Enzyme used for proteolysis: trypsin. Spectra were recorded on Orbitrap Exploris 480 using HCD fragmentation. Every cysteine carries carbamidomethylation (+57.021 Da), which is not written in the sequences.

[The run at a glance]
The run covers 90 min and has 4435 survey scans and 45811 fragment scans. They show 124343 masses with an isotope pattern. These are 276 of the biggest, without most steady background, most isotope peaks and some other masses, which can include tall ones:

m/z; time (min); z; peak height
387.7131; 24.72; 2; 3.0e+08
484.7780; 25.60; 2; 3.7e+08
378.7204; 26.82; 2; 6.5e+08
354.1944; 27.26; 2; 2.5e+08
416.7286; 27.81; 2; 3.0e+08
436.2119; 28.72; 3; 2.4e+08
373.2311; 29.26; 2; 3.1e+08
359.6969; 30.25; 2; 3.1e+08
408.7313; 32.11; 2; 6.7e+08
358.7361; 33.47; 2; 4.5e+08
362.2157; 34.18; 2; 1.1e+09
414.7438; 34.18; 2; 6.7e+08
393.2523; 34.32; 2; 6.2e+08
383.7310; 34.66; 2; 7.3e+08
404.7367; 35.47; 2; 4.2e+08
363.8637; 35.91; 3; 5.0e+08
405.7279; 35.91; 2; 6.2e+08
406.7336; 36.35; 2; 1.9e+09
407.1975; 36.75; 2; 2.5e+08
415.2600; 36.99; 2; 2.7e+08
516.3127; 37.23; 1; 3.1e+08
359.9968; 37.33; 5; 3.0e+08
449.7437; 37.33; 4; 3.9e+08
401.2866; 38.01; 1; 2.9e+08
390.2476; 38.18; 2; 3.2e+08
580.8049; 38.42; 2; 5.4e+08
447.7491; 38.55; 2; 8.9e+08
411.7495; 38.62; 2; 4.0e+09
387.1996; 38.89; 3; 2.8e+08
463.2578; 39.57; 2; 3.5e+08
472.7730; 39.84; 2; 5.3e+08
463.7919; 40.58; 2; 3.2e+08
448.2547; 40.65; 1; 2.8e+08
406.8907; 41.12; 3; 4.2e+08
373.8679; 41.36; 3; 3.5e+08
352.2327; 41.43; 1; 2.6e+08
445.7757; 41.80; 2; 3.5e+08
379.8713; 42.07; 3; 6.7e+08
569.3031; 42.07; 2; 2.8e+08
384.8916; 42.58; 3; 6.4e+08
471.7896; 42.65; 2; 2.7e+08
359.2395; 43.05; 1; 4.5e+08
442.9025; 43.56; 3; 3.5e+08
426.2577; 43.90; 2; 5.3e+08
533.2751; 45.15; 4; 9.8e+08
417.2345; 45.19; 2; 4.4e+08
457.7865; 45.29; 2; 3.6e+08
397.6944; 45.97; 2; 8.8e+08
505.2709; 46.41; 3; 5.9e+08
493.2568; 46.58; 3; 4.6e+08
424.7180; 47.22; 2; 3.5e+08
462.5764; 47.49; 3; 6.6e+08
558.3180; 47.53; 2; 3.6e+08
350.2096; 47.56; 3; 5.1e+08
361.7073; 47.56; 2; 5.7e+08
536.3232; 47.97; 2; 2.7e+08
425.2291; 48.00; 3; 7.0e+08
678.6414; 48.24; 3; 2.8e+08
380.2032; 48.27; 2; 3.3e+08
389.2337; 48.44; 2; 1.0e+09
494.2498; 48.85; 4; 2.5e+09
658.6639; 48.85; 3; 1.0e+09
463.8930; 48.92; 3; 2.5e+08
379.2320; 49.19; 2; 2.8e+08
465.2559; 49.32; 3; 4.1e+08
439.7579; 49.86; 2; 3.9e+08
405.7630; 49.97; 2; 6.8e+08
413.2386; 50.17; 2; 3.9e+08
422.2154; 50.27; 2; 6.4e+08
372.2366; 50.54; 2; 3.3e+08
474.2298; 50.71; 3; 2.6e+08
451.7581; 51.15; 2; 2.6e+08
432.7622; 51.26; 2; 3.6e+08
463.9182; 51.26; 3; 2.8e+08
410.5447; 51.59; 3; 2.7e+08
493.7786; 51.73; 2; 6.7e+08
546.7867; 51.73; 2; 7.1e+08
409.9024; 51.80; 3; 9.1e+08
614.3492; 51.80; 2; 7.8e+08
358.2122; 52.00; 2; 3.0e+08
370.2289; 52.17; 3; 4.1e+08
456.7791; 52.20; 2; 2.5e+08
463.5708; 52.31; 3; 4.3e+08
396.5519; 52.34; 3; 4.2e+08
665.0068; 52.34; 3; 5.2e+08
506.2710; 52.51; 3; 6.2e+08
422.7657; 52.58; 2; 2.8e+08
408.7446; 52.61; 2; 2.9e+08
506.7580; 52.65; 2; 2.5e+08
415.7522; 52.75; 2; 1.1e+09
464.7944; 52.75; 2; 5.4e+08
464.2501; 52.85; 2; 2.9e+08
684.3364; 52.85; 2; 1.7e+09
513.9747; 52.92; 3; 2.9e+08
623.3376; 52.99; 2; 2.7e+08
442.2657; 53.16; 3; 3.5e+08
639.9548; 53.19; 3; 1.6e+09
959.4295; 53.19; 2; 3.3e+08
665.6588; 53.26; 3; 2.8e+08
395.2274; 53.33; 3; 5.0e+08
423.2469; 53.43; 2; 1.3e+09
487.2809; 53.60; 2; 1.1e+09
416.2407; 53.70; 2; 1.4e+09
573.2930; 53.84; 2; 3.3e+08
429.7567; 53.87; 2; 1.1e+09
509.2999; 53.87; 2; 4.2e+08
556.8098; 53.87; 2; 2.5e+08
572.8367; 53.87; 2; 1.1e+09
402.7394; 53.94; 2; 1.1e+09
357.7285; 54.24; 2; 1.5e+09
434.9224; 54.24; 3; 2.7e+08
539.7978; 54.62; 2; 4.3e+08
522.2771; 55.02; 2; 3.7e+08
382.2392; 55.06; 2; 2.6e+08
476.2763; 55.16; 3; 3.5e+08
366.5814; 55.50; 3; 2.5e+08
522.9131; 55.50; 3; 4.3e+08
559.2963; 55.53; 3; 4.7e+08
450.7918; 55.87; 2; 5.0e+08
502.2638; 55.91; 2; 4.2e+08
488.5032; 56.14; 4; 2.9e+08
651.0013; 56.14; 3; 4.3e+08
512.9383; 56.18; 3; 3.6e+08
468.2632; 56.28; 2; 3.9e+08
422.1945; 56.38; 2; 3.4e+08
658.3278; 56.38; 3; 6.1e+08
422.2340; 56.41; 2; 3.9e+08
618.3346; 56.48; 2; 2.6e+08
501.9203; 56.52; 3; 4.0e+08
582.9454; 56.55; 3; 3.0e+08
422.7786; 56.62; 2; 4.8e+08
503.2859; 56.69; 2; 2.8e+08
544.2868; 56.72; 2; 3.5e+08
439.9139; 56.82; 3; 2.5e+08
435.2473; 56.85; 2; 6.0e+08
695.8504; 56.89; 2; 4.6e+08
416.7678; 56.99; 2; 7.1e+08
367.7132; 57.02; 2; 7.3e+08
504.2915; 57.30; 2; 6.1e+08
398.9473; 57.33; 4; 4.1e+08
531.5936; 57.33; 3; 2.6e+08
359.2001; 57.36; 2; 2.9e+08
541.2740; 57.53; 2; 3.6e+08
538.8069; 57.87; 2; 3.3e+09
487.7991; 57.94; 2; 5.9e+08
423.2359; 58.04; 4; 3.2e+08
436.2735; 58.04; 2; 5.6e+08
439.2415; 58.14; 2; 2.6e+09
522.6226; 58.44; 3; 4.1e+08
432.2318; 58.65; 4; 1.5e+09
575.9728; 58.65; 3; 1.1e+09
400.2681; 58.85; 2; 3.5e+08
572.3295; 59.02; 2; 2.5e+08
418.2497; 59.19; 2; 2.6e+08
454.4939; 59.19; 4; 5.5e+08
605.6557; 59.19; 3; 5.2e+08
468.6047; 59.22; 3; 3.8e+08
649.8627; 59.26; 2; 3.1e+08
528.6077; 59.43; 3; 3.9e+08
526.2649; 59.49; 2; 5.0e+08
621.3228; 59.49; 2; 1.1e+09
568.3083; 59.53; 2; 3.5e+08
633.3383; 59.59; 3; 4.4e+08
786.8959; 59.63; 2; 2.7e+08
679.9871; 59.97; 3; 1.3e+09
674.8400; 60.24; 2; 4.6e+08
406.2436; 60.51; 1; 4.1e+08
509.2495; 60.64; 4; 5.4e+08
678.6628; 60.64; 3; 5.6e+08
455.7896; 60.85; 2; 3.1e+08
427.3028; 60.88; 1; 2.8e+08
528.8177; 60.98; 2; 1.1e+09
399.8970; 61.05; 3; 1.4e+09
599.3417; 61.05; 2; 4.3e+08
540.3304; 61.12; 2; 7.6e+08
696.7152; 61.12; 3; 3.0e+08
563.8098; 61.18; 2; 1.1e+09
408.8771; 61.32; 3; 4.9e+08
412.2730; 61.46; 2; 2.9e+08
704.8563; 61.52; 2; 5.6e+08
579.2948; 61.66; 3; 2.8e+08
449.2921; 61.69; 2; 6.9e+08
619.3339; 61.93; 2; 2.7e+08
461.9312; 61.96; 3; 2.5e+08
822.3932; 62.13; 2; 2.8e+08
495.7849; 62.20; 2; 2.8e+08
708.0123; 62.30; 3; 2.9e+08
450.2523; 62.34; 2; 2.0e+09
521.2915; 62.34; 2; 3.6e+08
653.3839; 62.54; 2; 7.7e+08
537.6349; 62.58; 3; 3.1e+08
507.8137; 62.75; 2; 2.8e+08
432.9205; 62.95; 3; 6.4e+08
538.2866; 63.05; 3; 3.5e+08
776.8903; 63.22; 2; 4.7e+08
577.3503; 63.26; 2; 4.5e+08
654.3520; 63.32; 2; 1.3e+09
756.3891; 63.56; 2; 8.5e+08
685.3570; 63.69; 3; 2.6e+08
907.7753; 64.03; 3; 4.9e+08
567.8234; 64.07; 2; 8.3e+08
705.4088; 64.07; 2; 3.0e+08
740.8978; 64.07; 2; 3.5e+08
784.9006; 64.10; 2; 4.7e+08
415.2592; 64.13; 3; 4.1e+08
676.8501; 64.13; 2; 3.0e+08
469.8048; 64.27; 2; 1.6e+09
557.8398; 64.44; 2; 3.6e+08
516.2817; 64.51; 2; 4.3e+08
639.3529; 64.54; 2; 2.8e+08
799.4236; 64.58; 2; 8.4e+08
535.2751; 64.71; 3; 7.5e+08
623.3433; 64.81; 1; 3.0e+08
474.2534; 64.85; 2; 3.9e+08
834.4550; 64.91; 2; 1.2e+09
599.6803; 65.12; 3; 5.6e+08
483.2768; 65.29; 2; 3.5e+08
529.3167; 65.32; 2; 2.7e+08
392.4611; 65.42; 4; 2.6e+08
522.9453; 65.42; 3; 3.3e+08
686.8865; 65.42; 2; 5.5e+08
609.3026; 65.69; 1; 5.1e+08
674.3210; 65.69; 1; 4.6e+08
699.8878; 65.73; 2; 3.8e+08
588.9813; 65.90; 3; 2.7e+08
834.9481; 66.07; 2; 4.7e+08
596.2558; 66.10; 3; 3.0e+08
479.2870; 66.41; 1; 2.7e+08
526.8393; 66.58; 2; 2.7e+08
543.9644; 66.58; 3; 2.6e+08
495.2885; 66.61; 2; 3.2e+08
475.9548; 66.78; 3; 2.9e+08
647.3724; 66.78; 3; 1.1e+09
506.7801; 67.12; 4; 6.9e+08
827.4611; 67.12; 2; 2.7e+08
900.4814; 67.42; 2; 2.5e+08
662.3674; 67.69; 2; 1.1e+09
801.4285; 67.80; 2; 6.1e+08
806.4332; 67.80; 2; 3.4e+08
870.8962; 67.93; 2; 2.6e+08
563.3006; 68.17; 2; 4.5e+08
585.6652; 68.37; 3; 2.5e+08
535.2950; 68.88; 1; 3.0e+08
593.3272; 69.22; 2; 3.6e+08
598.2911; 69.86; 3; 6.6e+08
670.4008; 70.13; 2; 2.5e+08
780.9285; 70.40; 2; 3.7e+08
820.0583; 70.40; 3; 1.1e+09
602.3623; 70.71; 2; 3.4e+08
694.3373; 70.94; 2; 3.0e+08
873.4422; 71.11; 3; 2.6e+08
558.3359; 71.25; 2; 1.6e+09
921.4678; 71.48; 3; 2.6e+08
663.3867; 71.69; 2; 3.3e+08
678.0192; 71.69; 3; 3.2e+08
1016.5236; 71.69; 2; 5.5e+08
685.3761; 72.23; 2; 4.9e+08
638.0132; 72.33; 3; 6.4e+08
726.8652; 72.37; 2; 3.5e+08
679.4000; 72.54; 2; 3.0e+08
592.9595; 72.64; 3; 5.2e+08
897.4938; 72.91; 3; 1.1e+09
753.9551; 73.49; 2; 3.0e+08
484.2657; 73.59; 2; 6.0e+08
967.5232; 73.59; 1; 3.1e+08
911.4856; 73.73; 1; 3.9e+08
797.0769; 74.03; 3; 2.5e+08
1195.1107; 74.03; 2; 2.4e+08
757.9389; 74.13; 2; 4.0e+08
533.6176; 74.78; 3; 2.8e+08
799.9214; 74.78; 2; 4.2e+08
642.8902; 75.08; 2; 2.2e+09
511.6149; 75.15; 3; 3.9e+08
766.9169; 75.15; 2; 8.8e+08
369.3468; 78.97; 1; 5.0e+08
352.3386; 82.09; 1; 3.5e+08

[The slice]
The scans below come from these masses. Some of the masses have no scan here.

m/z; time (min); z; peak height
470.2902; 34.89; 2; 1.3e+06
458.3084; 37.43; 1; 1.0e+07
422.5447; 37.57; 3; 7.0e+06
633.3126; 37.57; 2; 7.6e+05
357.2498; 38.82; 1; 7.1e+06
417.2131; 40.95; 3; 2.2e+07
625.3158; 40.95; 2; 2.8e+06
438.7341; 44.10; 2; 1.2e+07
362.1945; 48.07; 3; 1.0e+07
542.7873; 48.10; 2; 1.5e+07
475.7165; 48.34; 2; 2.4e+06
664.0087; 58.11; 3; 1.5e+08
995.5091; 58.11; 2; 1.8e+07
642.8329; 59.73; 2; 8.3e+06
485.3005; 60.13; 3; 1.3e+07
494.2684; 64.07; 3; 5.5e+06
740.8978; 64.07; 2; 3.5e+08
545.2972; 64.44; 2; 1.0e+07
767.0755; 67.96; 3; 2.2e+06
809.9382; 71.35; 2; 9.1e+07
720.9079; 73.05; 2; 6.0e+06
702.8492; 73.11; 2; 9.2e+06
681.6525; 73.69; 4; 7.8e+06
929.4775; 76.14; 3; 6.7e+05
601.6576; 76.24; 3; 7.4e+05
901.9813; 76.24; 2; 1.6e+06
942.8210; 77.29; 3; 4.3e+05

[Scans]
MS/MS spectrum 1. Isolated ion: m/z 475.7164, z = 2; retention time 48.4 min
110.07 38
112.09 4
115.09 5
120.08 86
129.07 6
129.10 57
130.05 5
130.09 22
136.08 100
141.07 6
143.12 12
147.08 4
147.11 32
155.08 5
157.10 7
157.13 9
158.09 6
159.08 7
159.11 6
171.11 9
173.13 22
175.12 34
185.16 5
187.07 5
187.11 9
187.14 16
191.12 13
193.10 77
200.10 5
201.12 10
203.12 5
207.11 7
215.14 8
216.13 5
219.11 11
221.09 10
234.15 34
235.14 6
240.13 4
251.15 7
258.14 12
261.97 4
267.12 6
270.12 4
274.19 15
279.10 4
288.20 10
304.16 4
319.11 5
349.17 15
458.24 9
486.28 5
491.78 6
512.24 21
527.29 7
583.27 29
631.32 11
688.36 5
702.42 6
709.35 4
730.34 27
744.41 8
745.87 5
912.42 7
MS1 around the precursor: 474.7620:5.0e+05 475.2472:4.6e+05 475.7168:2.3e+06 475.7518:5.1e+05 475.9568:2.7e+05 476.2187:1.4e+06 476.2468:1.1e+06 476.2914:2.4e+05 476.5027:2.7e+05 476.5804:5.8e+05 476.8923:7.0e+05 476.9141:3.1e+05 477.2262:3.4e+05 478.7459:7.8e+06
Assigned peaks: 147.11 [y1] | 234.15 [y2] | 349.17 [y3] | 512.24 [y4] | 583.27 [y5] | 730.34 [y6] | 221.09 [b2] | 129.10 [y1-H2O] | 130.09 [y1-NH3] | 216.13 [y2-H2O] | 193.10 [a2] | 191.12 [int. FA-CO] | 219.11 [int. FA] | 279.10 [int. YD] | 120.08 [imm(F)] | 136.08 [imm(Y)]
Leading candidate: GYFAYDSK (0.99)

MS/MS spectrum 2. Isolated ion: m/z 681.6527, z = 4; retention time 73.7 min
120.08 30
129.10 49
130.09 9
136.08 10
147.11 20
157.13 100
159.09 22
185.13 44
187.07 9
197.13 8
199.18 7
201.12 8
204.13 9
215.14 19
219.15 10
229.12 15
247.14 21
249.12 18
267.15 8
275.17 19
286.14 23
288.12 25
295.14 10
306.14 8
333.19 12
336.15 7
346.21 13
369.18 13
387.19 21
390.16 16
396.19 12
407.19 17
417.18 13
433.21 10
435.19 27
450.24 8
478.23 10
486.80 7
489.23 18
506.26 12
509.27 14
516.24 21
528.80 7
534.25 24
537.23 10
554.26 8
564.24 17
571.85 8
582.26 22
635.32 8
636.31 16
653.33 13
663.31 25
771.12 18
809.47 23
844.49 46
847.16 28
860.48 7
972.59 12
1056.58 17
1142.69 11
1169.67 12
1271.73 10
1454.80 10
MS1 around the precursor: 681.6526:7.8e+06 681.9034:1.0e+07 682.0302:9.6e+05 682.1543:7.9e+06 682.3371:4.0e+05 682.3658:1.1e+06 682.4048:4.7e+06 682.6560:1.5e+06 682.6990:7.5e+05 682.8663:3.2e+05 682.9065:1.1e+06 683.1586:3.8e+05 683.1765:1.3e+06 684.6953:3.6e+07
Assigned peaks: 147.11 [y1] | 333.19 [y2] | 844.49 [y7] | 972.59 [y8] | 486.80 [y8++] | 1142.69 [y10] | 571.85 [y10++] | 1271.73 [y11] | 771.12 [y21+++] | 809.47 [y22+++] | 847.16 [y23+++] | 185.13 [b2] | 129.10 [y1-H2O] | 130.09 [y1-NH3] | 157.13 [a2] | 286.14 [int. LDG] | 387.19 [int. LDGT] | 120.08 [imm(F)] | 159.09 [imm(W)]
Leading candidate: ALLDGTVFRAPVLVEGIKPLVTTWK (0.90)

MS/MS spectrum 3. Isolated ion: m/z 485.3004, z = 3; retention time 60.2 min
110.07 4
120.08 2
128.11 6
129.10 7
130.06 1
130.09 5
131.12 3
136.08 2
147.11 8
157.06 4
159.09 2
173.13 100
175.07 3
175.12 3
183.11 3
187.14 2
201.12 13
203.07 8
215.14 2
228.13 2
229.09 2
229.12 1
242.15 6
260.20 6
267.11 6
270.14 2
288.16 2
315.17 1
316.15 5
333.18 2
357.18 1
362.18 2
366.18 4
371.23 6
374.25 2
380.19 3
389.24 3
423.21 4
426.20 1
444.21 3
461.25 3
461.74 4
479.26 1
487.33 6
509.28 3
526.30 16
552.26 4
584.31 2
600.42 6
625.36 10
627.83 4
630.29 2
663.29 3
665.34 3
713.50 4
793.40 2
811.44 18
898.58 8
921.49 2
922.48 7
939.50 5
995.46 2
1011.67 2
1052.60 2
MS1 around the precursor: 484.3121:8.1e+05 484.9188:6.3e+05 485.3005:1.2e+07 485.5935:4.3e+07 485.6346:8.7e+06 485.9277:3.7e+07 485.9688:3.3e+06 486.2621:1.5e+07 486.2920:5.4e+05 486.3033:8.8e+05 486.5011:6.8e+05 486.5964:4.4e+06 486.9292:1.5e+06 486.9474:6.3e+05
Assigned peaks: 175.12 [y1] | 374.25 [y3] | 487.33 [y4] | 600.42 [y5] | 713.50 [y6] | 898.58 [y8] | 1011.67 [y9] | 228.13 [b2] | 426.20 [b4-NH3]
Leading candidate: INNTLGQILLAKR (0.90)
Probable co-eluting peptide: SISDLQWVHEIK, 3+, precursor 485.59. Ions: 147.11 [y1] | 201.12 [b2] | 260.20 [y2] | 288.16 [b3] | 389.24 [y3] | 526.30 [y4] | 625.36 [y5] | 811.44 [y6] | 939.50 [y7]

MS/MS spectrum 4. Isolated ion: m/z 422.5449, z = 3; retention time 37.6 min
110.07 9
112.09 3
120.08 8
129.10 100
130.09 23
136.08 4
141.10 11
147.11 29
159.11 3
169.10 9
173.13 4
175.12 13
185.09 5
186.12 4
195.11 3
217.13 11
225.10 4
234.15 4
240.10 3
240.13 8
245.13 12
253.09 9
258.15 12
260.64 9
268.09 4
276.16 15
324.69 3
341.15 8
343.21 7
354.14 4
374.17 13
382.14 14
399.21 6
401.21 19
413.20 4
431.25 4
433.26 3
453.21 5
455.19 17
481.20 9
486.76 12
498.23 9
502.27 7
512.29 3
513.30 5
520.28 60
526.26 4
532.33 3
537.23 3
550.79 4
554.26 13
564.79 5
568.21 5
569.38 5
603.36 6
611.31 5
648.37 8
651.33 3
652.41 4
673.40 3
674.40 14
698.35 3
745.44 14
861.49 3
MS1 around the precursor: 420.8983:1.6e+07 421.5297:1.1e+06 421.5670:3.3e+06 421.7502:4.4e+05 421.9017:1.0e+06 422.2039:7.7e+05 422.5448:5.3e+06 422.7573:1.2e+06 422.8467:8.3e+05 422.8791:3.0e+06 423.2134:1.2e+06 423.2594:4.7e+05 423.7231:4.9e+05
Assigned peaks: 147.11 [y1] | 276.16 [y2] | 520.28 [y4] | 260.64 [y4++] | 648.37 [y5] | 324.69 [y5++] | 861.49 [y7] | 431.25 [y7++] | 129.10 [y1-H2O] | 130.09 [y1-NH3] | 258.15 [y2-H2O] | 502.27 [y4-H2O] | 486.76 [y8-NH3++] | 550.79 [y9-H2O++] | 341.15 [b3-CH4SO] | 455.19 [b4-CH4SO] | 554.26 [b5-CH4SO] | 413.20 [b7-H2O++] | 401.21 [parent-CH4SO+++] | 374.17 [int. PFE] | 120.08 [imm(F)]
Leading candidate: M[+15.9949]EQNVKPFEK (0.99)

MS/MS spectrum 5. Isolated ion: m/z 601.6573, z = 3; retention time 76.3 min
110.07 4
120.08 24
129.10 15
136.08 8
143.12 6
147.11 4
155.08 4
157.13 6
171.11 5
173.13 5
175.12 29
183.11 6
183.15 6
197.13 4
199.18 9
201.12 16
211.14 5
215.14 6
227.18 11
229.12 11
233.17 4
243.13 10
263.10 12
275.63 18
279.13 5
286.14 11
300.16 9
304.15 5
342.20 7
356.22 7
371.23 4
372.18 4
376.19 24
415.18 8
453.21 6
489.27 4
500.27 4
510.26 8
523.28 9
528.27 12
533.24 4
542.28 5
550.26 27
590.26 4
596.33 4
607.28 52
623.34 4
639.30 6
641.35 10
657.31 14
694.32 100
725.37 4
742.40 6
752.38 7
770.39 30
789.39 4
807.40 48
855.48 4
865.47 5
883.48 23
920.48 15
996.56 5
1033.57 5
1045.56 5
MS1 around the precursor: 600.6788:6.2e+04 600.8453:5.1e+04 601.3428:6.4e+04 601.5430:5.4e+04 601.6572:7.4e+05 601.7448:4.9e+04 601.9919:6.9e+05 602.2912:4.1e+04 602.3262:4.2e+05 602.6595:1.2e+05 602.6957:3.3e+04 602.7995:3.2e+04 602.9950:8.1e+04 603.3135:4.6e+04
Assigned peaks: 175.12 [y1] | 453.21 [y3] | 550.26 [y4] | 275.63 [y4++] | 607.28 [y5] | 304.15 [y5++] | 694.32 [y6] | 807.40 [y7] | 920.48 [y8] | 1033.57 [y9] | 229.12 [b2] | 286.14 [b3] | 528.27 [b5] | 641.35 [b6] | 770.39 [b7] | 883.48 [b8] | 996.56 [b9] | 533.24 [y4-NH3] | 590.26 [y5-NH3] | 789.39 [y7-H2O] | 510.26 [b5-H2O] | 623.34 [b6-H2O] | 752.38 [b7-H2O] | 865.47 [b8-H2O] | 201.12 [a2] | 500.27 [a5] | 742.40 [a7] | 855.48 [a8] | 143.12 [int. GL-CO] | 155.08 [int. GP] | 171.11 [int. GL] | 199.18 [int. IL-CO] | 215.14 [int. LE-CO] | 227.18 [int. IL] | 243.13 [int. LE] | 300.16 [int. GLE] | 356.22 [int. LEL] | 371.23 [int. LLSG] | 372.18 [int. ELE] | 415.18 [int. DGLE] | 136.08 [imm(Y)]
Leading candidate: LDGLELEILLSGPYDR (0.99)

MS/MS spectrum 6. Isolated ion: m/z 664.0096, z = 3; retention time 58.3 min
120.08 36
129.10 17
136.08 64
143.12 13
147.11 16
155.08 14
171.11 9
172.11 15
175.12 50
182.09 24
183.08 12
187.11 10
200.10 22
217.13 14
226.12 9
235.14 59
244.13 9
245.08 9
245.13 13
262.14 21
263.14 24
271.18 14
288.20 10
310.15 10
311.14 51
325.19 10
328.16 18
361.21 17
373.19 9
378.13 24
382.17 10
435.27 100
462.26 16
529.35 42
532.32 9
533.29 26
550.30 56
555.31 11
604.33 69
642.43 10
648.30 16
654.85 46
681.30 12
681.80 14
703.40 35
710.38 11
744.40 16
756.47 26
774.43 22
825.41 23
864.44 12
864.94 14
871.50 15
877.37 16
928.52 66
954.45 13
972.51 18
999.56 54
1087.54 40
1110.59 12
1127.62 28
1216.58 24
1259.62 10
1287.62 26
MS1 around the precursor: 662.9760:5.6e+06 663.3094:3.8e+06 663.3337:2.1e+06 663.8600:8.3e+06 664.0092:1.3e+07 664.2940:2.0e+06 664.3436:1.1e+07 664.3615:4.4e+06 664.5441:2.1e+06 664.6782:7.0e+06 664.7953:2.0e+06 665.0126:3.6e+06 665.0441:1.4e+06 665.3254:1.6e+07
Assigned peaks: 147.11 [y1] | 262.14 [y2] | 361.21 [y3] | 462.26 [y4] | 533.29 [y5] | 604.33 [y6] | 703.40 [y7] | 774.43 [y8] | 864.44 [y16++] | 263.14 [b2] | 532.32 [b4] | 744.40 [b6] | 972.51 [b8] | 1087.54 [b9] | 1216.58 [b10] | 1287.62 [b11] | 864.94 [b16++] | 129.10 [y1-H2O] | 244.13 [y2-H2O] | 245.13 [b2-H2O] | 235.14 [a2] | 1259.62 [a11] | 136.08 [imm(Y)]
Leading candidate: YVIRPDLDDEAVAATVDK (0.99)

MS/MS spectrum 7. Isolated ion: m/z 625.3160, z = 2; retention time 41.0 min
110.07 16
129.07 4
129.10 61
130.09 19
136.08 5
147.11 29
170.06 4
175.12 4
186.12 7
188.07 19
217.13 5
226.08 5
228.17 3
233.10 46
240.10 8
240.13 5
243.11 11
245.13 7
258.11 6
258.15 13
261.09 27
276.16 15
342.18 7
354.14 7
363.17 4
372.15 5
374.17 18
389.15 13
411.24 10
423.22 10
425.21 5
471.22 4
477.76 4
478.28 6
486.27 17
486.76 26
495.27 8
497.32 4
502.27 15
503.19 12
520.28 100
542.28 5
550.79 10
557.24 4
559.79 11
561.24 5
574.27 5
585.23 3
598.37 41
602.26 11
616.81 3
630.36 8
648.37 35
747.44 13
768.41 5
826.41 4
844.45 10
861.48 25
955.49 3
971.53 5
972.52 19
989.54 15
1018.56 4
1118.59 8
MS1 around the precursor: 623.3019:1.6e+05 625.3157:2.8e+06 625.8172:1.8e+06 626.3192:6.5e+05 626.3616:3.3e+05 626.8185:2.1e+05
Compared with scan 4, this peptide measures about 16.00 Da lighter. The peaks in common include scan 4's y1, y2, y4, y5 and y7.
Assigned peaks: 147.11 [y1] | 276.16 [y2] | 423.22 [y3] | 520.28 [y4] | 648.37 [y5] | 747.44 [y6] | 861.48 [y7] | 989.54 [y8] | 495.27 [y8++] | 1118.59 [y9] | 559.79 [y9++] | 261.09 [b2] | 389.15 [b3] | 503.19 [b4] | 602.26 [b5] | 129.10 [y1-H2O] | 130.09 [y1-NH3] | 258.15 [y2-H2O] | 502.27 [y4-H2O] | 630.36 [y5-H2O] | 844.45 [y7-NH3] | 971.53 [y8-H2O] | 972.52 [y8-NH3] | 486.27 [y8-H2O++] | 486.76 [y8-NH3++] | 550.79 [y9-H2O++] | 585.23 [b5-NH3] | 233.10 [a2] | 574.27 [a5] | 616.81 [parent-NH3++] | 217.13 [int. PF-CO] | 228.17 [int. VK] | 240.10 [int. EQ-H2O] | 243.11 [int. QN] | 245.13 [int. PF] | 258.11 [int. EQ] | 342.18 [int. QNV] | 354.14 [int. EQN-H2O] | 372.15 [int. EQN] | 374.17 [int. PFE] | 471.22 [int. EQNV]
Leading candidate: MEQNVKPFEK (0.99)

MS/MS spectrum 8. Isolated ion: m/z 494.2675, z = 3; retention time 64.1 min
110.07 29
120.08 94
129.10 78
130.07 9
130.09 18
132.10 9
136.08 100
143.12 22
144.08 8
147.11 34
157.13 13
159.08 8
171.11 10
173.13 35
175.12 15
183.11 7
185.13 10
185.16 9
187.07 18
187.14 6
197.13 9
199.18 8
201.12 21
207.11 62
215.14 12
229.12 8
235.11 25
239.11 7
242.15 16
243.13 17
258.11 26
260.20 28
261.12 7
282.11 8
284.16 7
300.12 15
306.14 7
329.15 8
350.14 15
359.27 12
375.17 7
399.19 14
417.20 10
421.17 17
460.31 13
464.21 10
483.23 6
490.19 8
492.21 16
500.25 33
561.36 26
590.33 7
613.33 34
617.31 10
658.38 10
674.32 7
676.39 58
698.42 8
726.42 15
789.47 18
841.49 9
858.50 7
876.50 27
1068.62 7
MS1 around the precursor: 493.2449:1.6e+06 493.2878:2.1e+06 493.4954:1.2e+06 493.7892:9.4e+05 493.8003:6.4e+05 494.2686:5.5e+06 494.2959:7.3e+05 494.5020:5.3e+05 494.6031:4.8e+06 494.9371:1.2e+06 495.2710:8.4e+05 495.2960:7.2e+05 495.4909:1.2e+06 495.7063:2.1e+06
Assigned peaks: 147.11 [y1] | 260.20 [y2] | 359.27 [y3] | 460.31 [y4] | 561.36 [y5] | 676.39 [y6] | 789.47 [y7] | 876.50 [y8] | 235.11 [b2] | 306.14 [b3] | 421.17 [b4] | 492.21 [b5] | 129.10 [y1-H2O] | 130.09 [y1-NH3] | 658.38 [y6-H2O] | 207.11 [a2] | 464.21 [a5] | 258.11 [int. ADA] | 350.14 [int. YAD] | 417.20 [int. SLDT] | 136.08 [imm(Y)]
Leading candidate: AYADALSLDTTVLK (0.99)

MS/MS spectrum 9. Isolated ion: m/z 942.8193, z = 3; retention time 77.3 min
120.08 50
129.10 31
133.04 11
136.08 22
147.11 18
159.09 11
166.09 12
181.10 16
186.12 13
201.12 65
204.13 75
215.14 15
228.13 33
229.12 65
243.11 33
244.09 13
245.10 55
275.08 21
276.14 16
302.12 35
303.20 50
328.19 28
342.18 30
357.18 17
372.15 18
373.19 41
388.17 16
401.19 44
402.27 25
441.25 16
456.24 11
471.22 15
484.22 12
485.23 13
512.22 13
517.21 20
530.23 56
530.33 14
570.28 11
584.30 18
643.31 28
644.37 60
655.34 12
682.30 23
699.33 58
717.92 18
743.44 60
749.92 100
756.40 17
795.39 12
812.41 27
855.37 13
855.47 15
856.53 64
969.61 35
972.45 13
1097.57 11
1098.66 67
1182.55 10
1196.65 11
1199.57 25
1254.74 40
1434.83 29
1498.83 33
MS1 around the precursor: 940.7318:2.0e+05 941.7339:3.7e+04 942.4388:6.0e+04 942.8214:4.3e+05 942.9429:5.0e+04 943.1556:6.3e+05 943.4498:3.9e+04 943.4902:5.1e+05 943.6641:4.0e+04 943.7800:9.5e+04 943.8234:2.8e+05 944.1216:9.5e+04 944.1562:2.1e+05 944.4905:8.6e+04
Assigned peaks: 147.11 [y1] | 204.13 [y2] | 303.20 [y3] | 402.27 [y4] | 530.33 [y5] | 644.37 [y6] | 743.44 [y7] | 856.53 [y8] | 969.61 [y9] | 1098.66 [y10] | 1254.74 [y12] | 1498.83 [y14] | 749.92 [y14++] | 229.12 [b2] | 328.19 [b3] | 456.24 [b4] | 570.28 [b5] | 699.33 [b6] | 812.41 [b7] | 972.45 [b8] | 1199.57 [b10] | 129.10 [y1-H2O] | 186.12 [y2-H2O] | 1434.83 [y14-CH4SO] | 717.92 [y14-CH4SO++] | 682.30 [b6-NH3] | 795.39 [b7-NH3] | 1182.55 [b10-NH3] | 201.12 [a2] | 228.13 [int. VQ] | 243.11 [int. QN] | 244.09 [int. NE] | 245.10 [int. PM[+15.9949]] | 275.08 [int. CN] | 302.12 [int. PM[+15.9949]G] | 342.18 [int. VQN] | 357.18 [int. NEI] | 372.15 [int. QNE] | 388.17 [int. ICN] | 401.19 [int. PM[+15.9949]GV] | 441.25 [int. VNQV] | 471.22 [int. VQNE] | 517.21 [int. NEIC] | 530.23 [int. PM[+15.9949]GVE] | 643.31 [int. PM[+15.9949]GVEI] | 133.04 [imm(C(cam))]
Leading candidate: DIVQNEICNLEPM[+15.9949]GVEILVNQVVGK (0.99)

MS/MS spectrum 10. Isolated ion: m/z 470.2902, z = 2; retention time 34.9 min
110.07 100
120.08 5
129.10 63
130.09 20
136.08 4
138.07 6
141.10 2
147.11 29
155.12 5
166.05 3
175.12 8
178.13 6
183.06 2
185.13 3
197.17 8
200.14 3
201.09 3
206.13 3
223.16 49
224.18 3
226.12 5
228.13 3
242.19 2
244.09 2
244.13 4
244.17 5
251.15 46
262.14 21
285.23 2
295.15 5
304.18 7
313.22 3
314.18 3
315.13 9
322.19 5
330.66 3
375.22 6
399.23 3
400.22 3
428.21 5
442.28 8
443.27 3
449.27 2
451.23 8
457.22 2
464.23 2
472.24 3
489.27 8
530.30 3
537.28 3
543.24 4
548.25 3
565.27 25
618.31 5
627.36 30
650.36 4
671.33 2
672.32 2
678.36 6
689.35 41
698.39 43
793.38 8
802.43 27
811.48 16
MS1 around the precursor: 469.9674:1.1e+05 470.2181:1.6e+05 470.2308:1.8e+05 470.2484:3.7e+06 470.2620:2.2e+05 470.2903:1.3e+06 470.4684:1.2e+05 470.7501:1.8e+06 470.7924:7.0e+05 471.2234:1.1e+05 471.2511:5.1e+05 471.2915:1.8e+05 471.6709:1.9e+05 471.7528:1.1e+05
Assigned peaks: 175.12 [y1] | 530.30 [y4] | 627.36 [y5] | 314.18 [y5++] | 698.39 [y6] | 811.48 [y7] | 242.19 [b2] | 313.22 [b3] | 224.18 [b2-H2O] | 285.23 [a3]
Leading candidate: KIAPIQNR (0.98)

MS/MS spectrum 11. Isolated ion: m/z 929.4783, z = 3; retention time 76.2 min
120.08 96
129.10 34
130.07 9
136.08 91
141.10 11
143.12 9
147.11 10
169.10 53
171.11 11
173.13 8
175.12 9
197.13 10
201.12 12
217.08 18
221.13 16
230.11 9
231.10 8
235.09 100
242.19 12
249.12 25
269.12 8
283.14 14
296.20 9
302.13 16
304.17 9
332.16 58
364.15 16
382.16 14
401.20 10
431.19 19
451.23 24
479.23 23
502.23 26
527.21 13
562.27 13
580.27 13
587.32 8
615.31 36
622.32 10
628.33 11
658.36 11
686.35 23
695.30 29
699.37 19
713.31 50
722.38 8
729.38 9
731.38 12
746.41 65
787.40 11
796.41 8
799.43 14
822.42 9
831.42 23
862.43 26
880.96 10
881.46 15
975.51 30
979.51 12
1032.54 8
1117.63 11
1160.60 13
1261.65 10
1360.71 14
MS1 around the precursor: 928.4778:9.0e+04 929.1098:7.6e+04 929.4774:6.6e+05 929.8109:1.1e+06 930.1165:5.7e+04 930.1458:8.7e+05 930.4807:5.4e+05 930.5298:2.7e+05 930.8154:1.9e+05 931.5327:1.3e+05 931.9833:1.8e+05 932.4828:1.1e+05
Assigned peaks: 235.09 [y2] | 382.16 [y3] | 713.31 [y6] | 242.19 [b2] | 628.33 [b6] | 699.37 [b7] | 862.43 [b8] | 975.51 [b9] | 1032.54 [b10] | 1160.60 [b11] | 1261.65 [b12] | 1360.71 [b13] | 731.38 [b14++] | 831.42 [b16++] | 880.96 [b17++] | 217.08 [y2-H2O] | 364.15 [y3-H2O] | 527.21 [y4-H2O] | 695.30 [y6-H2O] | 296.20 [b3-NH3] | 622.32 [b12-H2O++] | 722.38 [b14-H2O++] | 787.40 [b15-NH3++] | 822.42 [b16-H2O++] | 979.51 [b19-NH3++] | 141.10 [int. PA-CO] | 143.12 [int. LG-CO] | 169.10 [int. PA] | 171.11 [int. LG] | 173.13 [int. TV-CO] | 197.13 [int. VP] | 201.12 [int. TV] | 221.13 [int. FT-CO] | 230.11 [int. QT] | 231.10 [int. TE] | 249.12 [int. FT] | 302.13 [int. TEA] | 332.16 [int. PAY] | 401.20 [int. VTEA] | 479.23 [int. PAYF] | 580.27 [int. PAYFT] | 120.08 [imm(F)] | 136.08 [imm(Y)] | 881.46 [b17++ isotope]
Leading candidate: LKADAEAYLGQTVTEAVITVPAYFTD (0.99)

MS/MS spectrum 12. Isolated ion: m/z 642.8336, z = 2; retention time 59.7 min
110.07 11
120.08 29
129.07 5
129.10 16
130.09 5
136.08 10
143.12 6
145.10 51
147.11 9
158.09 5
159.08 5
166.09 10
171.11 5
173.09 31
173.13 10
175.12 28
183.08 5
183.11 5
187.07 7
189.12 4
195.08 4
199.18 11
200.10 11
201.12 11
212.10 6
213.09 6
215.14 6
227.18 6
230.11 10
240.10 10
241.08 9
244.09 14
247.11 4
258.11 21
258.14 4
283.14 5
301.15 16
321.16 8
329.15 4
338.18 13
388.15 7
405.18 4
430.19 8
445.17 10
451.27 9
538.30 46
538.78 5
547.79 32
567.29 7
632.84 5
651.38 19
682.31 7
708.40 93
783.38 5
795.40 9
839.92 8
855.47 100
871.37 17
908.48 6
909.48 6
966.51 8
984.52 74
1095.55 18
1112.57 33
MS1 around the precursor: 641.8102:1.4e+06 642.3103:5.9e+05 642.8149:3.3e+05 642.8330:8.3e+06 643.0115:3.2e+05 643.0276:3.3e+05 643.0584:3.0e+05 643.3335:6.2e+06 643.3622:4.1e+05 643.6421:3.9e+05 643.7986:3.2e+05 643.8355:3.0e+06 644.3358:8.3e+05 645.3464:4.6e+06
Assigned peaks: 175.12 [y1] | 338.18 [y2] | 451.27 [y3] | 538.30 [y4] | 651.38 [y5] | 708.40 [y6] | 855.47 [y7] | 984.52 [y8] | 1112.57 [y9] | 173.09 [b2] | 301.15 [b3] | 430.19 [b4] | 158.09 [y1-NH3] | 321.16 [y2-NH3] | 966.51 [y8-H2O] | 1095.55 [y9-NH3] | 547.79 [y9-H2O++] | 283.14 [b3-H2O] | 145.10 [a2] | 143.12 [int. GL-CO] | 171.11 [int. GL] | 173.13 [int. LS-CO] | 183.11 [int. LS-H2O] | 200.10 [int. AQ] | 201.12 [int. LS] | 230.11 [int. QE-CO] | 240.10 [int. QE-H2O] | 258.11 [int. QE] | 258.14 [int. GLS] | 329.15 [int. AQE] | 405.18 [int. QEF] | 120.08 [imm(F)] | 136.08 [imm(Y)]
Leading candidate: TAQEFGLSIYR (0.99)
Probable co-eluting peptide: DAGMLIDATYGR, 2+, precursor 641.81. Ions: 187.07 [b2] | 244.09 [b3] | 567.29 [y5] | 682.31 [y6] | 795.40 [y7] | 908.48 [y8]

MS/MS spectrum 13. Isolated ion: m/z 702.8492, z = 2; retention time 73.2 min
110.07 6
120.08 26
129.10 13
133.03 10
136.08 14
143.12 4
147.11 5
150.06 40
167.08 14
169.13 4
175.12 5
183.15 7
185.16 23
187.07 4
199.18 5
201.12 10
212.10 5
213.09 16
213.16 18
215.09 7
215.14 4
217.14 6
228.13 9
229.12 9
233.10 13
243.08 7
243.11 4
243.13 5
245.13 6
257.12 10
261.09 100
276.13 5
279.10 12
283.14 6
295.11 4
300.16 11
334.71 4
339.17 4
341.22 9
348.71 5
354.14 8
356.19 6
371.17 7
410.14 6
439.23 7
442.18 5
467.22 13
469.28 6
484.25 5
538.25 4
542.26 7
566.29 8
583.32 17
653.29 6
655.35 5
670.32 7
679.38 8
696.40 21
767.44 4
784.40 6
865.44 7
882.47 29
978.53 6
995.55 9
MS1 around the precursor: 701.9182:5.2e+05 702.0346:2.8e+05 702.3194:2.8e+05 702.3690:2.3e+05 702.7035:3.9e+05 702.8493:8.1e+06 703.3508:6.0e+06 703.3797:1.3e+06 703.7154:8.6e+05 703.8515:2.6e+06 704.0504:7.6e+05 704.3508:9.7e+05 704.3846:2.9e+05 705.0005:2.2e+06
Assigned peaks: 150.06 [y1] | 279.10 [y2] | 410.14 [y3] | 213.16 [b2] | 341.22 [b3] | 469.28 [b4] | 583.32 [b5] | 696.40 [b6] | 767.44 [b7] | 882.47 [b8] | 995.55 [b9] | 261.09 [y2-H2O] | 566.29 [b5-NH3] | 679.38 [b6-NH3] | 865.44 [b8-NH3] | 978.53 [b9-NH3] | 185.16 [a2] | 187.07 [int. AD] | 201.12 [int. DL-CO] | 217.14 [int. LM-CO] | 228.13 [int. VQ] | 229.12 [int. DL] | 243.11 [int. QN] | 245.13 [int. LM] | 257.12 [int. QQ] | 300.16 [int. IAD] | 356.19 [int. VQQ] | 371.17 [int. QQN] | 484.25 [int. QQNI]
Leading candidate: LVQQNIADLMEM (0.99)

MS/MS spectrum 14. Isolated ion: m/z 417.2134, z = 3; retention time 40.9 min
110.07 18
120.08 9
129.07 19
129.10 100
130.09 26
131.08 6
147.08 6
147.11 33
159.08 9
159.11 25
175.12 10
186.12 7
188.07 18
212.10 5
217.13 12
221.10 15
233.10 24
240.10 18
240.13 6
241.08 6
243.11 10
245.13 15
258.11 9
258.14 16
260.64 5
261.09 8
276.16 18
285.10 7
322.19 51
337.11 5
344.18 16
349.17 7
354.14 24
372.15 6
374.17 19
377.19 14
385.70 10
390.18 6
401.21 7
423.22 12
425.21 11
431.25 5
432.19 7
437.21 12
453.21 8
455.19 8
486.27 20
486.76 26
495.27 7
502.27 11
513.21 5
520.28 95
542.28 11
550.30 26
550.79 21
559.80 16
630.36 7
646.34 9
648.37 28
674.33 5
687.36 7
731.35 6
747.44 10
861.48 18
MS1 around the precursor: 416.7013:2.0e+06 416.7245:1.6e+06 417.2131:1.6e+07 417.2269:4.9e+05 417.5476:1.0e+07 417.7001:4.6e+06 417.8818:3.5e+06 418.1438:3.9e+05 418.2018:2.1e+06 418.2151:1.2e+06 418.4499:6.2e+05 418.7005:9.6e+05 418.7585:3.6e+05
The same neutral mass as scan 7, at another charge and at about the same time. The peaks in common include scan 7's y2, y3, y4, y5, y6, y7, y8++ and y9++.
Assigned peaks: 147.11 [y1] | 276.16 [y2] | 423.22 [y3] | 520.28 [y4] | 260.64 [y4++] | 648.37 [y5] | 747.44 [y6] | 861.48 [y7] | 431.25 [y7++] | 495.27 [y8++] | 559.80 [y9++] | 261.09 [b2] | 129.10 [y1-H2O] | 130.09 [y1-NH3] | 258.14 [y2-H2O] | 502.27 [y4-H2O] | 630.36 [y5-H2O] | 486.27 [y8-H2O++] | 486.76 [y8-NH3++] | 550.79 [y9-H2O++] | 233.10 [a2] | 217.13 [int. PF-CO] | 240.10 [int. EQ-H2O] | 243.11 [int. QN] | 245.13 [int. PF] | 258.11 [int. EQ] | 354.14 [int. EQN-H2O] | 372.15 [int. EQN] | 374.17 [int. PFE] | 120.08 [imm(F)]
Leading candidate: MEQNVKPFEK (0.99)

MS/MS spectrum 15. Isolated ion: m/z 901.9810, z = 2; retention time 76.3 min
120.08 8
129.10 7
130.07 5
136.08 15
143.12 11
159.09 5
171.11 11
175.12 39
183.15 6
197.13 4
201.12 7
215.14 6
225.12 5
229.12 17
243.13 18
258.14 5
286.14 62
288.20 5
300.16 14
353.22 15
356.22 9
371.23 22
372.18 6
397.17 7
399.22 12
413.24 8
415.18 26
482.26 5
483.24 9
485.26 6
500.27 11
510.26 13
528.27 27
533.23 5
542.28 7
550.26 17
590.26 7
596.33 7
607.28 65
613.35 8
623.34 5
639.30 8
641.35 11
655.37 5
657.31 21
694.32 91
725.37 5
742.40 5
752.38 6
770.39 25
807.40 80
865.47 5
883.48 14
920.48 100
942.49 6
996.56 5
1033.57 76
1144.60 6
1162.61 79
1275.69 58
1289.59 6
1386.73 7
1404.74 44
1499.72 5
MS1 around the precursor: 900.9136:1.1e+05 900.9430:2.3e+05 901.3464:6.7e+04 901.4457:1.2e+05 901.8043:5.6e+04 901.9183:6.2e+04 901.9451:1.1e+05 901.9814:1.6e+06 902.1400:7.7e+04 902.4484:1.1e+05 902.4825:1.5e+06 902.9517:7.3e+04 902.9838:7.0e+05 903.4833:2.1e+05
The same neutral mass as scan 5, in a different charge state and at about the same time. Shared peaks include that scan's b9, y1, y4, y5, y6, y7, y8 and y9.
Assigned peaks: 175.12 [y1] | 550.26 [y4] | 607.28 [y5] | 694.32 [y6] | 807.40 [y7] | 920.48 [y8] | 1033.57 [y9] | 1162.61 [y10] | 1275.69 [y11] | 1404.74 [y12] | 229.12 [b2] | 286.14 [b3] | 399.22 [b4] | 528.27 [b5] | 641.35 [b6] | 770.39 [b7] | 883.48 [b8] | 996.56 [b9] | 533.23 [y4-NH3] | 590.26 [y5-NH3] | 1144.60 [y10-H2O] | 1386.73 [y12-H2O] | 510.26 [b5-H2O] | 623.34 [b6-H2O] | 752.38 [b7-H2O] | 865.47 [b8-H2O] | 201.12 [a2] | 258.14 [a3] | 371.23 [a4] | 500.27 [a5] | 613.35 [a6] | 742.40 [a7] | 143.12 [int. GL-CO] | 171.11 [int. GL] | 215.14 [int. LE-CO] | 225.12 [int. LE-H2O] | 243.13 [int. LE] | 300.16 [int. GLE] | 356.22 [int. LEL] | 372.18 [int. ELE] | 413.24 [int. GLEL] | 415.18 [int. DGLE] | 485.26 [int. LELE] | 136.08 [imm(Y)]
Leading candidate: LDGLELEILLSGPYDR (0.99)

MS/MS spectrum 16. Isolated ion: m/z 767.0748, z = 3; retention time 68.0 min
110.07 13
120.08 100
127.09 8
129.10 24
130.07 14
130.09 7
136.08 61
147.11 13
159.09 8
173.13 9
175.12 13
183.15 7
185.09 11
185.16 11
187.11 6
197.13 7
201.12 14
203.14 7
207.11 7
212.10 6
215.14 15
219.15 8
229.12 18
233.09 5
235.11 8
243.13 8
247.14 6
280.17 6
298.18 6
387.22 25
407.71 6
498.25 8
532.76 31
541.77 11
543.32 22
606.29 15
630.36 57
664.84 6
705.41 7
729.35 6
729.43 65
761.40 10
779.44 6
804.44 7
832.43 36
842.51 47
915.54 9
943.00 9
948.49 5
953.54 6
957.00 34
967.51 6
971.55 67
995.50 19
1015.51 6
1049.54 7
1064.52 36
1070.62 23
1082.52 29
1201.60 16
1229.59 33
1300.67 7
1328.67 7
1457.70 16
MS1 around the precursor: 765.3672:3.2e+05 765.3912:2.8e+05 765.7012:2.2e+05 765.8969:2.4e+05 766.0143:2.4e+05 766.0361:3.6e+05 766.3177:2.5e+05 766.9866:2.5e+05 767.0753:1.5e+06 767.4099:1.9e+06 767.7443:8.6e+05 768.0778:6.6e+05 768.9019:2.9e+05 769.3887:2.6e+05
Assigned peaks: 203.14 [y2] | 387.22 [y4] | 543.32 [y5] | 630.36 [y6] | 729.43 [y7] | 842.51 [y8] | 971.55 [y9] | 1070.62 [y10] | 761.40 [b7] | 832.43 [b8] | 995.50 [b9] | 498.25 [b9++] | 1082.52 [b10] | 541.77 [b10++] | 1229.59 [b11] | 1328.67 [b12] | 664.84 [b12++] | 1457.70 [b13] | 729.35 [b13++] | 957.00 [b17++] | 953.54 [y9-H2O] | 407.71 [b8-H2O++] | 1064.52 [b10-H2O] | 532.76 [b10-H2O++] | 606.29 [b11-H2O++] | 948.49 [b17-NH3++] | 804.44 [a8] | 967.51 [a9] | 1201.60 [a11] | 1300.67 [a12] | 173.13 [int. SL-CO] | 185.09 [int. PS] | 187.11 [int. VS] | 197.13 [int. PV] | 201.12 [int. SL] | 207.11 [int. AY-CO] | 215.14 [int. EI-CO] | 219.15 [int. FV-CO] | 229.12 [int. VE] | 235.11 [int. AY] | 243.13 [int. EI] | 247.14 [int. FV] | 280.17 [int. PSL-H2O] | 298.18 [int. PSL] | 120.08 [imm(F)] | 136.08 [imm(Y)]
Leading candidate: RPVYTGSAYSFVEIVSRPSLA (0.99)

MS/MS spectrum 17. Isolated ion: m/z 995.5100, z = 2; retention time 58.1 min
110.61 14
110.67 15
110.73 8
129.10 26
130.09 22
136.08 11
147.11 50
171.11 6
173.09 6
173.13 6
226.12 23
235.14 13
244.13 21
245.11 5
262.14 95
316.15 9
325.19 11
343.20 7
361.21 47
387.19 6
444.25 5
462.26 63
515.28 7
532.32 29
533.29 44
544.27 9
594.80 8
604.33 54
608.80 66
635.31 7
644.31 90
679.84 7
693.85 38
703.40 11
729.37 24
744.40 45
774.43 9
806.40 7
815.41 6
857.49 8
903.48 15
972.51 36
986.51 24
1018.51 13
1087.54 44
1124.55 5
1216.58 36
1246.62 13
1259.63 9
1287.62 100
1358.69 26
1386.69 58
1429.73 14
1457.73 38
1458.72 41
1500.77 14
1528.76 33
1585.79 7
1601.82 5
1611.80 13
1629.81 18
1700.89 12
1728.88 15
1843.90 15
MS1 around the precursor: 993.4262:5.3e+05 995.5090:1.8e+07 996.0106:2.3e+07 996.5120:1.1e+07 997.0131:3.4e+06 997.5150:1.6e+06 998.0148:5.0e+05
Same neutral mass as scan 6, in a different charge state and at about the same time. Shared peaks include scan 6's y1, y2, y3, y4, y5, y6, y7 and y8.
Assigned peaks: 147.11 [y1] | 262.14 [y2] | 361.21 [y3] | 462.26 [y4] | 533.29 [y5] | 604.33 [y6] | 703.40 [y7] | 774.43 [y8] | 903.48 [y9] | 1018.51 [y10] | 1246.62 [y12] | 532.32 [b4] | 744.40 [b6] | 857.49 [b7] | 972.51 [b8] | 1087.54 [b9] | 544.27 [b9++] | 1216.58 [b10] | 608.80 [b10++] | 1287.62 [b11] | 644.31 [b11++] | 1386.69 [b12] | 693.85 [b12++] | 1457.73 [b13] | 729.37 [b13++] | 1528.76 [b14] | 1629.81 [b15] | 815.41 [b15++] | 1728.88 [b16] | 1843.90 [b17] | 129.10 [y1-H2O] | 130.09 [y1-NH3] | 244.13 [y2-H2O] | 245.11 [y2-NH3] | 343.20 [y3-H2O] | 444.25 [y4-H2O] | 515.28 [y5-H2O] | 635.31 [b11-H2O++] | 1611.80 [b15-H2O] | 806.40 [b15-H2O++] | 235.14 [a2] | 1259.63 [a11] | 1358.69 [a12] | 1429.73 [a13] | 1500.77 [a14] | 1601.82 [a15] | 1700.89 [a16] | 986.51 [parent-H2O++] | 171.11 [int. AV] | 173.09 [int. AT] | 316.15 [int. TVD] | 387.19 [int. ATVD] | 136.08 [imm(Y)] | 1458.72 [b13 isotope]
Leading candidate: YVIRPDLDDEAVAATVDK (0.99)

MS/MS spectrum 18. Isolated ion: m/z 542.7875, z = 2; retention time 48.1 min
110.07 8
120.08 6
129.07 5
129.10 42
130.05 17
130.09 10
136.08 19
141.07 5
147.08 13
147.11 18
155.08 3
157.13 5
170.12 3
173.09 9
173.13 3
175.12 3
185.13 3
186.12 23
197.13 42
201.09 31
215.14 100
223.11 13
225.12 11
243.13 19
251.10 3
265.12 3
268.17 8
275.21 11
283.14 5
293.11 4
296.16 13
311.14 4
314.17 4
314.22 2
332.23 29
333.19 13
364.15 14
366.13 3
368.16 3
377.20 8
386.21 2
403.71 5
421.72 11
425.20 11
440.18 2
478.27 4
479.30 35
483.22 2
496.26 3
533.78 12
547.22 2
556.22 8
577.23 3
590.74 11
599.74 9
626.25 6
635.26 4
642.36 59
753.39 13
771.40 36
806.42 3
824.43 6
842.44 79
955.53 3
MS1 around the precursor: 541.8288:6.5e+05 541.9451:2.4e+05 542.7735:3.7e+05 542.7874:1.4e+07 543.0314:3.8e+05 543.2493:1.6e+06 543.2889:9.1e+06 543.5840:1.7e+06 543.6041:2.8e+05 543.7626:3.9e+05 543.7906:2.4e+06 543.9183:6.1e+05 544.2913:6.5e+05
Assigned peaks: 147.11 [y1] | 275.21 [y2] | 332.23 [y3] | 479.30 [y4] | 642.36 [y5] | 771.40 [y6] | 386.21 [y6++] | 842.44 [y7] | 421.72 [y7++] | 955.53 [y8] | 478.27 [y8++] | 243.13 [b2] | 314.17 [b3] | 129.10 [y1-H2O] | 130.09 [y1-NH3] | 314.22 [y3-H2O] | 753.39 [y6-H2O] | 377.20 [y6-H2O++] | 824.43 [y7-H2O] | 225.12 [b2-H2O] | 296.16 [b3-H2O] | 425.20 [b4-H2O] | 215.14 [a2] | 533.78 [parent-H2O++] | 157.13 [int. LA-CO] | 173.09 [int. AE-CO] | 185.13 [int. LA] | 186.12 [int. GK] | 201.09 [int. AE] | 265.12 [int. EY-CO] | 283.14 [int. YF-CO] | 293.11 [int. EY] | 311.14 [int. YF] | 333.19 [int. FGK] | 364.15 [int. AEY] | 368.16 [int. YFG] | 440.18 [int. EYF] | 496.26 [int. YFGK] | 120.08 [imm(F)] | 136.08 [imm(Y)]
Leading candidate: ELAEYFGKK (0.99)

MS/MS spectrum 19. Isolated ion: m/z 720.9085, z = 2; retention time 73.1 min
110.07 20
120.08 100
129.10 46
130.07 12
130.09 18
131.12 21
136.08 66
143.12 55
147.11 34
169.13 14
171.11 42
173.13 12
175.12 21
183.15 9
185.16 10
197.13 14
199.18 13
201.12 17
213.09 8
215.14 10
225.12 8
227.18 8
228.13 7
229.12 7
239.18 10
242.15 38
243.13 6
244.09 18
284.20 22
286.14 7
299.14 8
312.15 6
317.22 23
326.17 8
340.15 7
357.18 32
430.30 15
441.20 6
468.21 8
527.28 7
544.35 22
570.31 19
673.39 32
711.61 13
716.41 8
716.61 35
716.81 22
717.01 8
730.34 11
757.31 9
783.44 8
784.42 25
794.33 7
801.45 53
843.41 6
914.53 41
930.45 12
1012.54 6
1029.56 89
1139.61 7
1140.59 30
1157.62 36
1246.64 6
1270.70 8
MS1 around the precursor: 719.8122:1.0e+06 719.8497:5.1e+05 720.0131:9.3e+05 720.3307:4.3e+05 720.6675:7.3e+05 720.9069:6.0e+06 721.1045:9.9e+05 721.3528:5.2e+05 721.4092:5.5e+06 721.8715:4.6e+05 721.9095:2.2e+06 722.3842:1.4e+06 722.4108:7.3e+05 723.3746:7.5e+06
Assigned peaks: 147.11 [y1] | 317.22 [y3] | 430.30 [y4] | 544.35 [y5] | 673.39 [y6] | 801.45 [y7] | 914.53 [y8] | 1029.56 [y9] | 1157.62 [y10] | 1270.70 [y11] | 171.11 [b2] | 284.20 [b3] | 527.28 [b5] | 129.10 [y1-H2O] | 130.09 [y1-NH3] | 783.44 [y7-H2O] | 784.42 [y7-NH3] | 1012.54 [y9-NH3] | 1139.61 [y10-H2O] | 1140.59 [y10-NH3] | 570.31 [y10-H2O++] | 143.12 [a2] | 199.18 [int. LL-CO] | 201.12 [int. DI-CO] | 227.18 [int. LL] | 228.13 [int. NL] | 229.12 [int. DI] | 242.15 [int. LQ] | 244.09 [int. QD] | 357.18 [int. LQD]
Leading candidate: GLLQDIQENLGIK (0.99)

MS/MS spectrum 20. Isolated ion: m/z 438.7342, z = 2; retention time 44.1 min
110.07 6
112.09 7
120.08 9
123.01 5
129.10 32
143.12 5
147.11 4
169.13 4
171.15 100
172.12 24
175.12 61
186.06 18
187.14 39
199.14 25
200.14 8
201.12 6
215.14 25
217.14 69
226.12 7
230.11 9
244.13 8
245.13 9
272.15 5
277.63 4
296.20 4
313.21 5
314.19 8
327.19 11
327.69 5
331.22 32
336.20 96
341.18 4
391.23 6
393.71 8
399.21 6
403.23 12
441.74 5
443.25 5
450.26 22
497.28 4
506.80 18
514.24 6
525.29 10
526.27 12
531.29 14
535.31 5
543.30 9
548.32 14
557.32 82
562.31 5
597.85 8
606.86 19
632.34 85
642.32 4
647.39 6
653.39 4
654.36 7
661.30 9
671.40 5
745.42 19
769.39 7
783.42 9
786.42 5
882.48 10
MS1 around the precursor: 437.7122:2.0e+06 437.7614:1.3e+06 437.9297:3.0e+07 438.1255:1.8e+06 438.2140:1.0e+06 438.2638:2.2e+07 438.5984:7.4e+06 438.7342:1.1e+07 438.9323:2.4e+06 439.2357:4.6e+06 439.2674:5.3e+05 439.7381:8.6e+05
Assigned peaks: 175.12 [y1] | 403.23 [y3] | 531.29 [y4] | 632.34 [y5] | 745.42 [y6] | 245.13 [b2] | 217.14 [a2] | 112.09 [imm(R-NH3)]
Leading candidate: MITQIDR (0.95)

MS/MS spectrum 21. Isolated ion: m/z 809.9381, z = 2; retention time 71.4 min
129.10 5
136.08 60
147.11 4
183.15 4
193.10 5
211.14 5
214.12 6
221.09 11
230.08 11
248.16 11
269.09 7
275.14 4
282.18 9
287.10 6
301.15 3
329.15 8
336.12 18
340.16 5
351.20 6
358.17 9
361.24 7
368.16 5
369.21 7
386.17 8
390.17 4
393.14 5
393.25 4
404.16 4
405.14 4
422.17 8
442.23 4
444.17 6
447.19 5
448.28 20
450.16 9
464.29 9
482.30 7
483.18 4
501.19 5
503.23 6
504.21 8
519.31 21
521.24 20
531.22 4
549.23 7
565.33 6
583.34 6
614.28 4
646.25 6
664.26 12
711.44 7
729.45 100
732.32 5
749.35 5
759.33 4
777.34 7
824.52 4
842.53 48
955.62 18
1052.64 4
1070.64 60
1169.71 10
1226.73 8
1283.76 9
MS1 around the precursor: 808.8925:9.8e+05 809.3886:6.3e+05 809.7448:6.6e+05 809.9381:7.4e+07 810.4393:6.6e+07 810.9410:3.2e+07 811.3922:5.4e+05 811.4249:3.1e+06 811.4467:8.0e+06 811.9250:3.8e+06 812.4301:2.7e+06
Assigned peaks: 147.11 [y1] | 248.16 [y2] | 361.24 [y3] | 448.28 [y4] | 519.31 [y5] | 729.45 [y7] | 842.53 [y8] | 955.62 [y9] | 1070.64 [y10] | 1169.71 [y11] | 1226.73 [y12] | 1283.76 [y13] | 221.09 [b2] | 336.12 [b3] | 393.14 [b4] | 450.16 [b5] | 549.23 [b6] | 664.26 [b7] | 777.34 [b8] | 129.10 [y1-H2O] | 711.44 [y7-H2O] | 824.52 [y8-H2O] | 1052.64 [y10-H2O] | 531.22 [b6-H2O] | 646.25 [b7-H2O] | 759.33 [b8-H2O] | 193.10 [a2] | 422.17 [a5] | 521.24 [a6] | 749.35 [a8] | 183.15 [int. LP-CO] | 211.14 [int. LP] | 214.12 [int. GGV] | 230.08 [int. GDG] | 282.18 [int. PIA] | 287.10 [int. GDGG] | 329.15 [int. DGGV] | 369.21 [int. PIAS] | 482.30 [int. PIASL] | 583.34 [int. PIASLT] | 136.08 [imm(Y)]
Leading candidate: YGDGGVDILPIASLTK (0.99)

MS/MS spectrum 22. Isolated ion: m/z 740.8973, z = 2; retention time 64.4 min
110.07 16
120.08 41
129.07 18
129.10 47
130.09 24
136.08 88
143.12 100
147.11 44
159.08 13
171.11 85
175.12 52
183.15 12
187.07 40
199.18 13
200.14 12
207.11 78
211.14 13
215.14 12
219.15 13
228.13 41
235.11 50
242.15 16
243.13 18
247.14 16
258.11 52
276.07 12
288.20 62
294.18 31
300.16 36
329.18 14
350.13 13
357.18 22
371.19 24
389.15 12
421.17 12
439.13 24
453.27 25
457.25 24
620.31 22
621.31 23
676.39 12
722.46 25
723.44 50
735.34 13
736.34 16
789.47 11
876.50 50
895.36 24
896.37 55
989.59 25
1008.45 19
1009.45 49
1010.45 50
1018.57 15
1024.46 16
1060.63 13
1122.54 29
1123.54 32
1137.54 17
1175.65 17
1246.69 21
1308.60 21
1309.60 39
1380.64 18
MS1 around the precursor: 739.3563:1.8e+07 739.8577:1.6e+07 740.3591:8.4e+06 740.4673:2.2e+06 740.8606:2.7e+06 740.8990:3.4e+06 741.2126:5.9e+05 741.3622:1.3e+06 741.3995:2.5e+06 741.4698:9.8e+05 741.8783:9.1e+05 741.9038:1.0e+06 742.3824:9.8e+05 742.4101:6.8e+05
The same neutral mass as scan 8, in a different charge state and at about the same time. Recurring here: scan 8's b2, b4, y1, y6, y7 and y8.
Assigned peaks: 147.11 [y1] | 676.39 [y6] | 789.47 [y7] | 876.50 [y8] | 989.59 [y9] | 1060.63 [y10] | 1175.65 [y11] | 1246.69 [y12] | 235.11 [b2] | 421.17 [b4] | 1122.54 [b11] | 129.10 [y1-H2O] | 130.09 [y1-NH3] | 207.11 [a2] | 258.11 [int. ADA] | 300.16 [int. DAL] | 350.13 [int. YAD] | 371.19 [int. ADAL] | 136.08 [imm(Y)] | 1123.54 [b11 isotope]
Leading candidate: AYADALSLDTTVLK (0.99)
Probable co-eluting peptide: VAGELLCDYYFK, 2+, precursor 739.35. Ions: 171.11 [b2] | 228.13 [b3] | 294.18 [y2] | 357.18 [b4] | 457.25 [y3] | 620.31 [y4] | 735.34 [y5] | 1008.45 [y7]

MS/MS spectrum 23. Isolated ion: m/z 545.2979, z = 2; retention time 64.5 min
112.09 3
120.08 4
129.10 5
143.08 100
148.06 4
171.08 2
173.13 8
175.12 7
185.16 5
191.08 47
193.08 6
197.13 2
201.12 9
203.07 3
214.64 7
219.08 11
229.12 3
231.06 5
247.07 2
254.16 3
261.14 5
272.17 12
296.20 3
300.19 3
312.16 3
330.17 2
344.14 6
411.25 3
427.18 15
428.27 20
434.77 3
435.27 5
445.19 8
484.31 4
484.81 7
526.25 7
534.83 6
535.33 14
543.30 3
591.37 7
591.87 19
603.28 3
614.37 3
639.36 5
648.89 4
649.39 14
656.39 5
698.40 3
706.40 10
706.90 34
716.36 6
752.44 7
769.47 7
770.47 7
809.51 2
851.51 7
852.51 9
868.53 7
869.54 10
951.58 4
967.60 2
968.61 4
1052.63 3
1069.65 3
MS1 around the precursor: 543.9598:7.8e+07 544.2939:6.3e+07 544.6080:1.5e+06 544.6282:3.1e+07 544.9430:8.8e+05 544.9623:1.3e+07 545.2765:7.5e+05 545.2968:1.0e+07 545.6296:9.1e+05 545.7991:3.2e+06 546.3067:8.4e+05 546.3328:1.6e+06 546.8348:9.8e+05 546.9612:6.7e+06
Assigned peaks: 148.06 [y1] | 261.14 [y2] | 247.07 [b2] | 603.28 [b5] | 716.36 [b6] | 219.08 [a2]
Leading candidate: MDKLDIILE (0.35) / MDKLDLILE (0.35)

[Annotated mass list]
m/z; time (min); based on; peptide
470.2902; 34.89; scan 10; KIAPIQNR
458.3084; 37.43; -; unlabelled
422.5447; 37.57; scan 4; M[+15.9949]EQNVKPFEK
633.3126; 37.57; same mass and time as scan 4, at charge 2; M[+15.9949]EQNVKPFEK
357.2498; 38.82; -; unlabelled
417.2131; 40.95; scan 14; MEQNVKPFEK
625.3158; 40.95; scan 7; MEQNVKPFEK
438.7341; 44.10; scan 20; MITQIDR
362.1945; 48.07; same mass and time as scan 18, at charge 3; ELAEYFGKK
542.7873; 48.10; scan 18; ELAEYFGKK
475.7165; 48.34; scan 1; GYFAYDSK
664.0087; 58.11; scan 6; YVIRPDLDDEAVAATVDK
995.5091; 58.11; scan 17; YVIRPDLDDEAVAATVDK
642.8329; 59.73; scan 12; TAQEFGLSIYR
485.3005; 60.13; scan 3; INNTLGQILLAKR
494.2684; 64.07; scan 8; AYADALSLDTTVLK
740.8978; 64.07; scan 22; AYADALSLDTTVLK
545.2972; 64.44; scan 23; MDKLDIILE (only a guess)
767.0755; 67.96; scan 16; RPVYTGSAYSFVEIVSRPSLA
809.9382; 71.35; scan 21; YGDGGVDILPIASLTK
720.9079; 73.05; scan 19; GLLQDIQENLGIK
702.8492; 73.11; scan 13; LVQQNIADLMEM
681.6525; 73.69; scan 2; ALLDGTVFRAPVLVEGIKPLVTTWK
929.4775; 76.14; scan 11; LKADAEAYLGQTVTEAVITVPAYFTD
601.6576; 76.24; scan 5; LDGLELEILLSGPYDR
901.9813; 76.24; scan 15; LDGLELEILLSGPYDR
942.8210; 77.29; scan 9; DIVQNEICNLEPM[+15.9949]GVEILVNQVVGK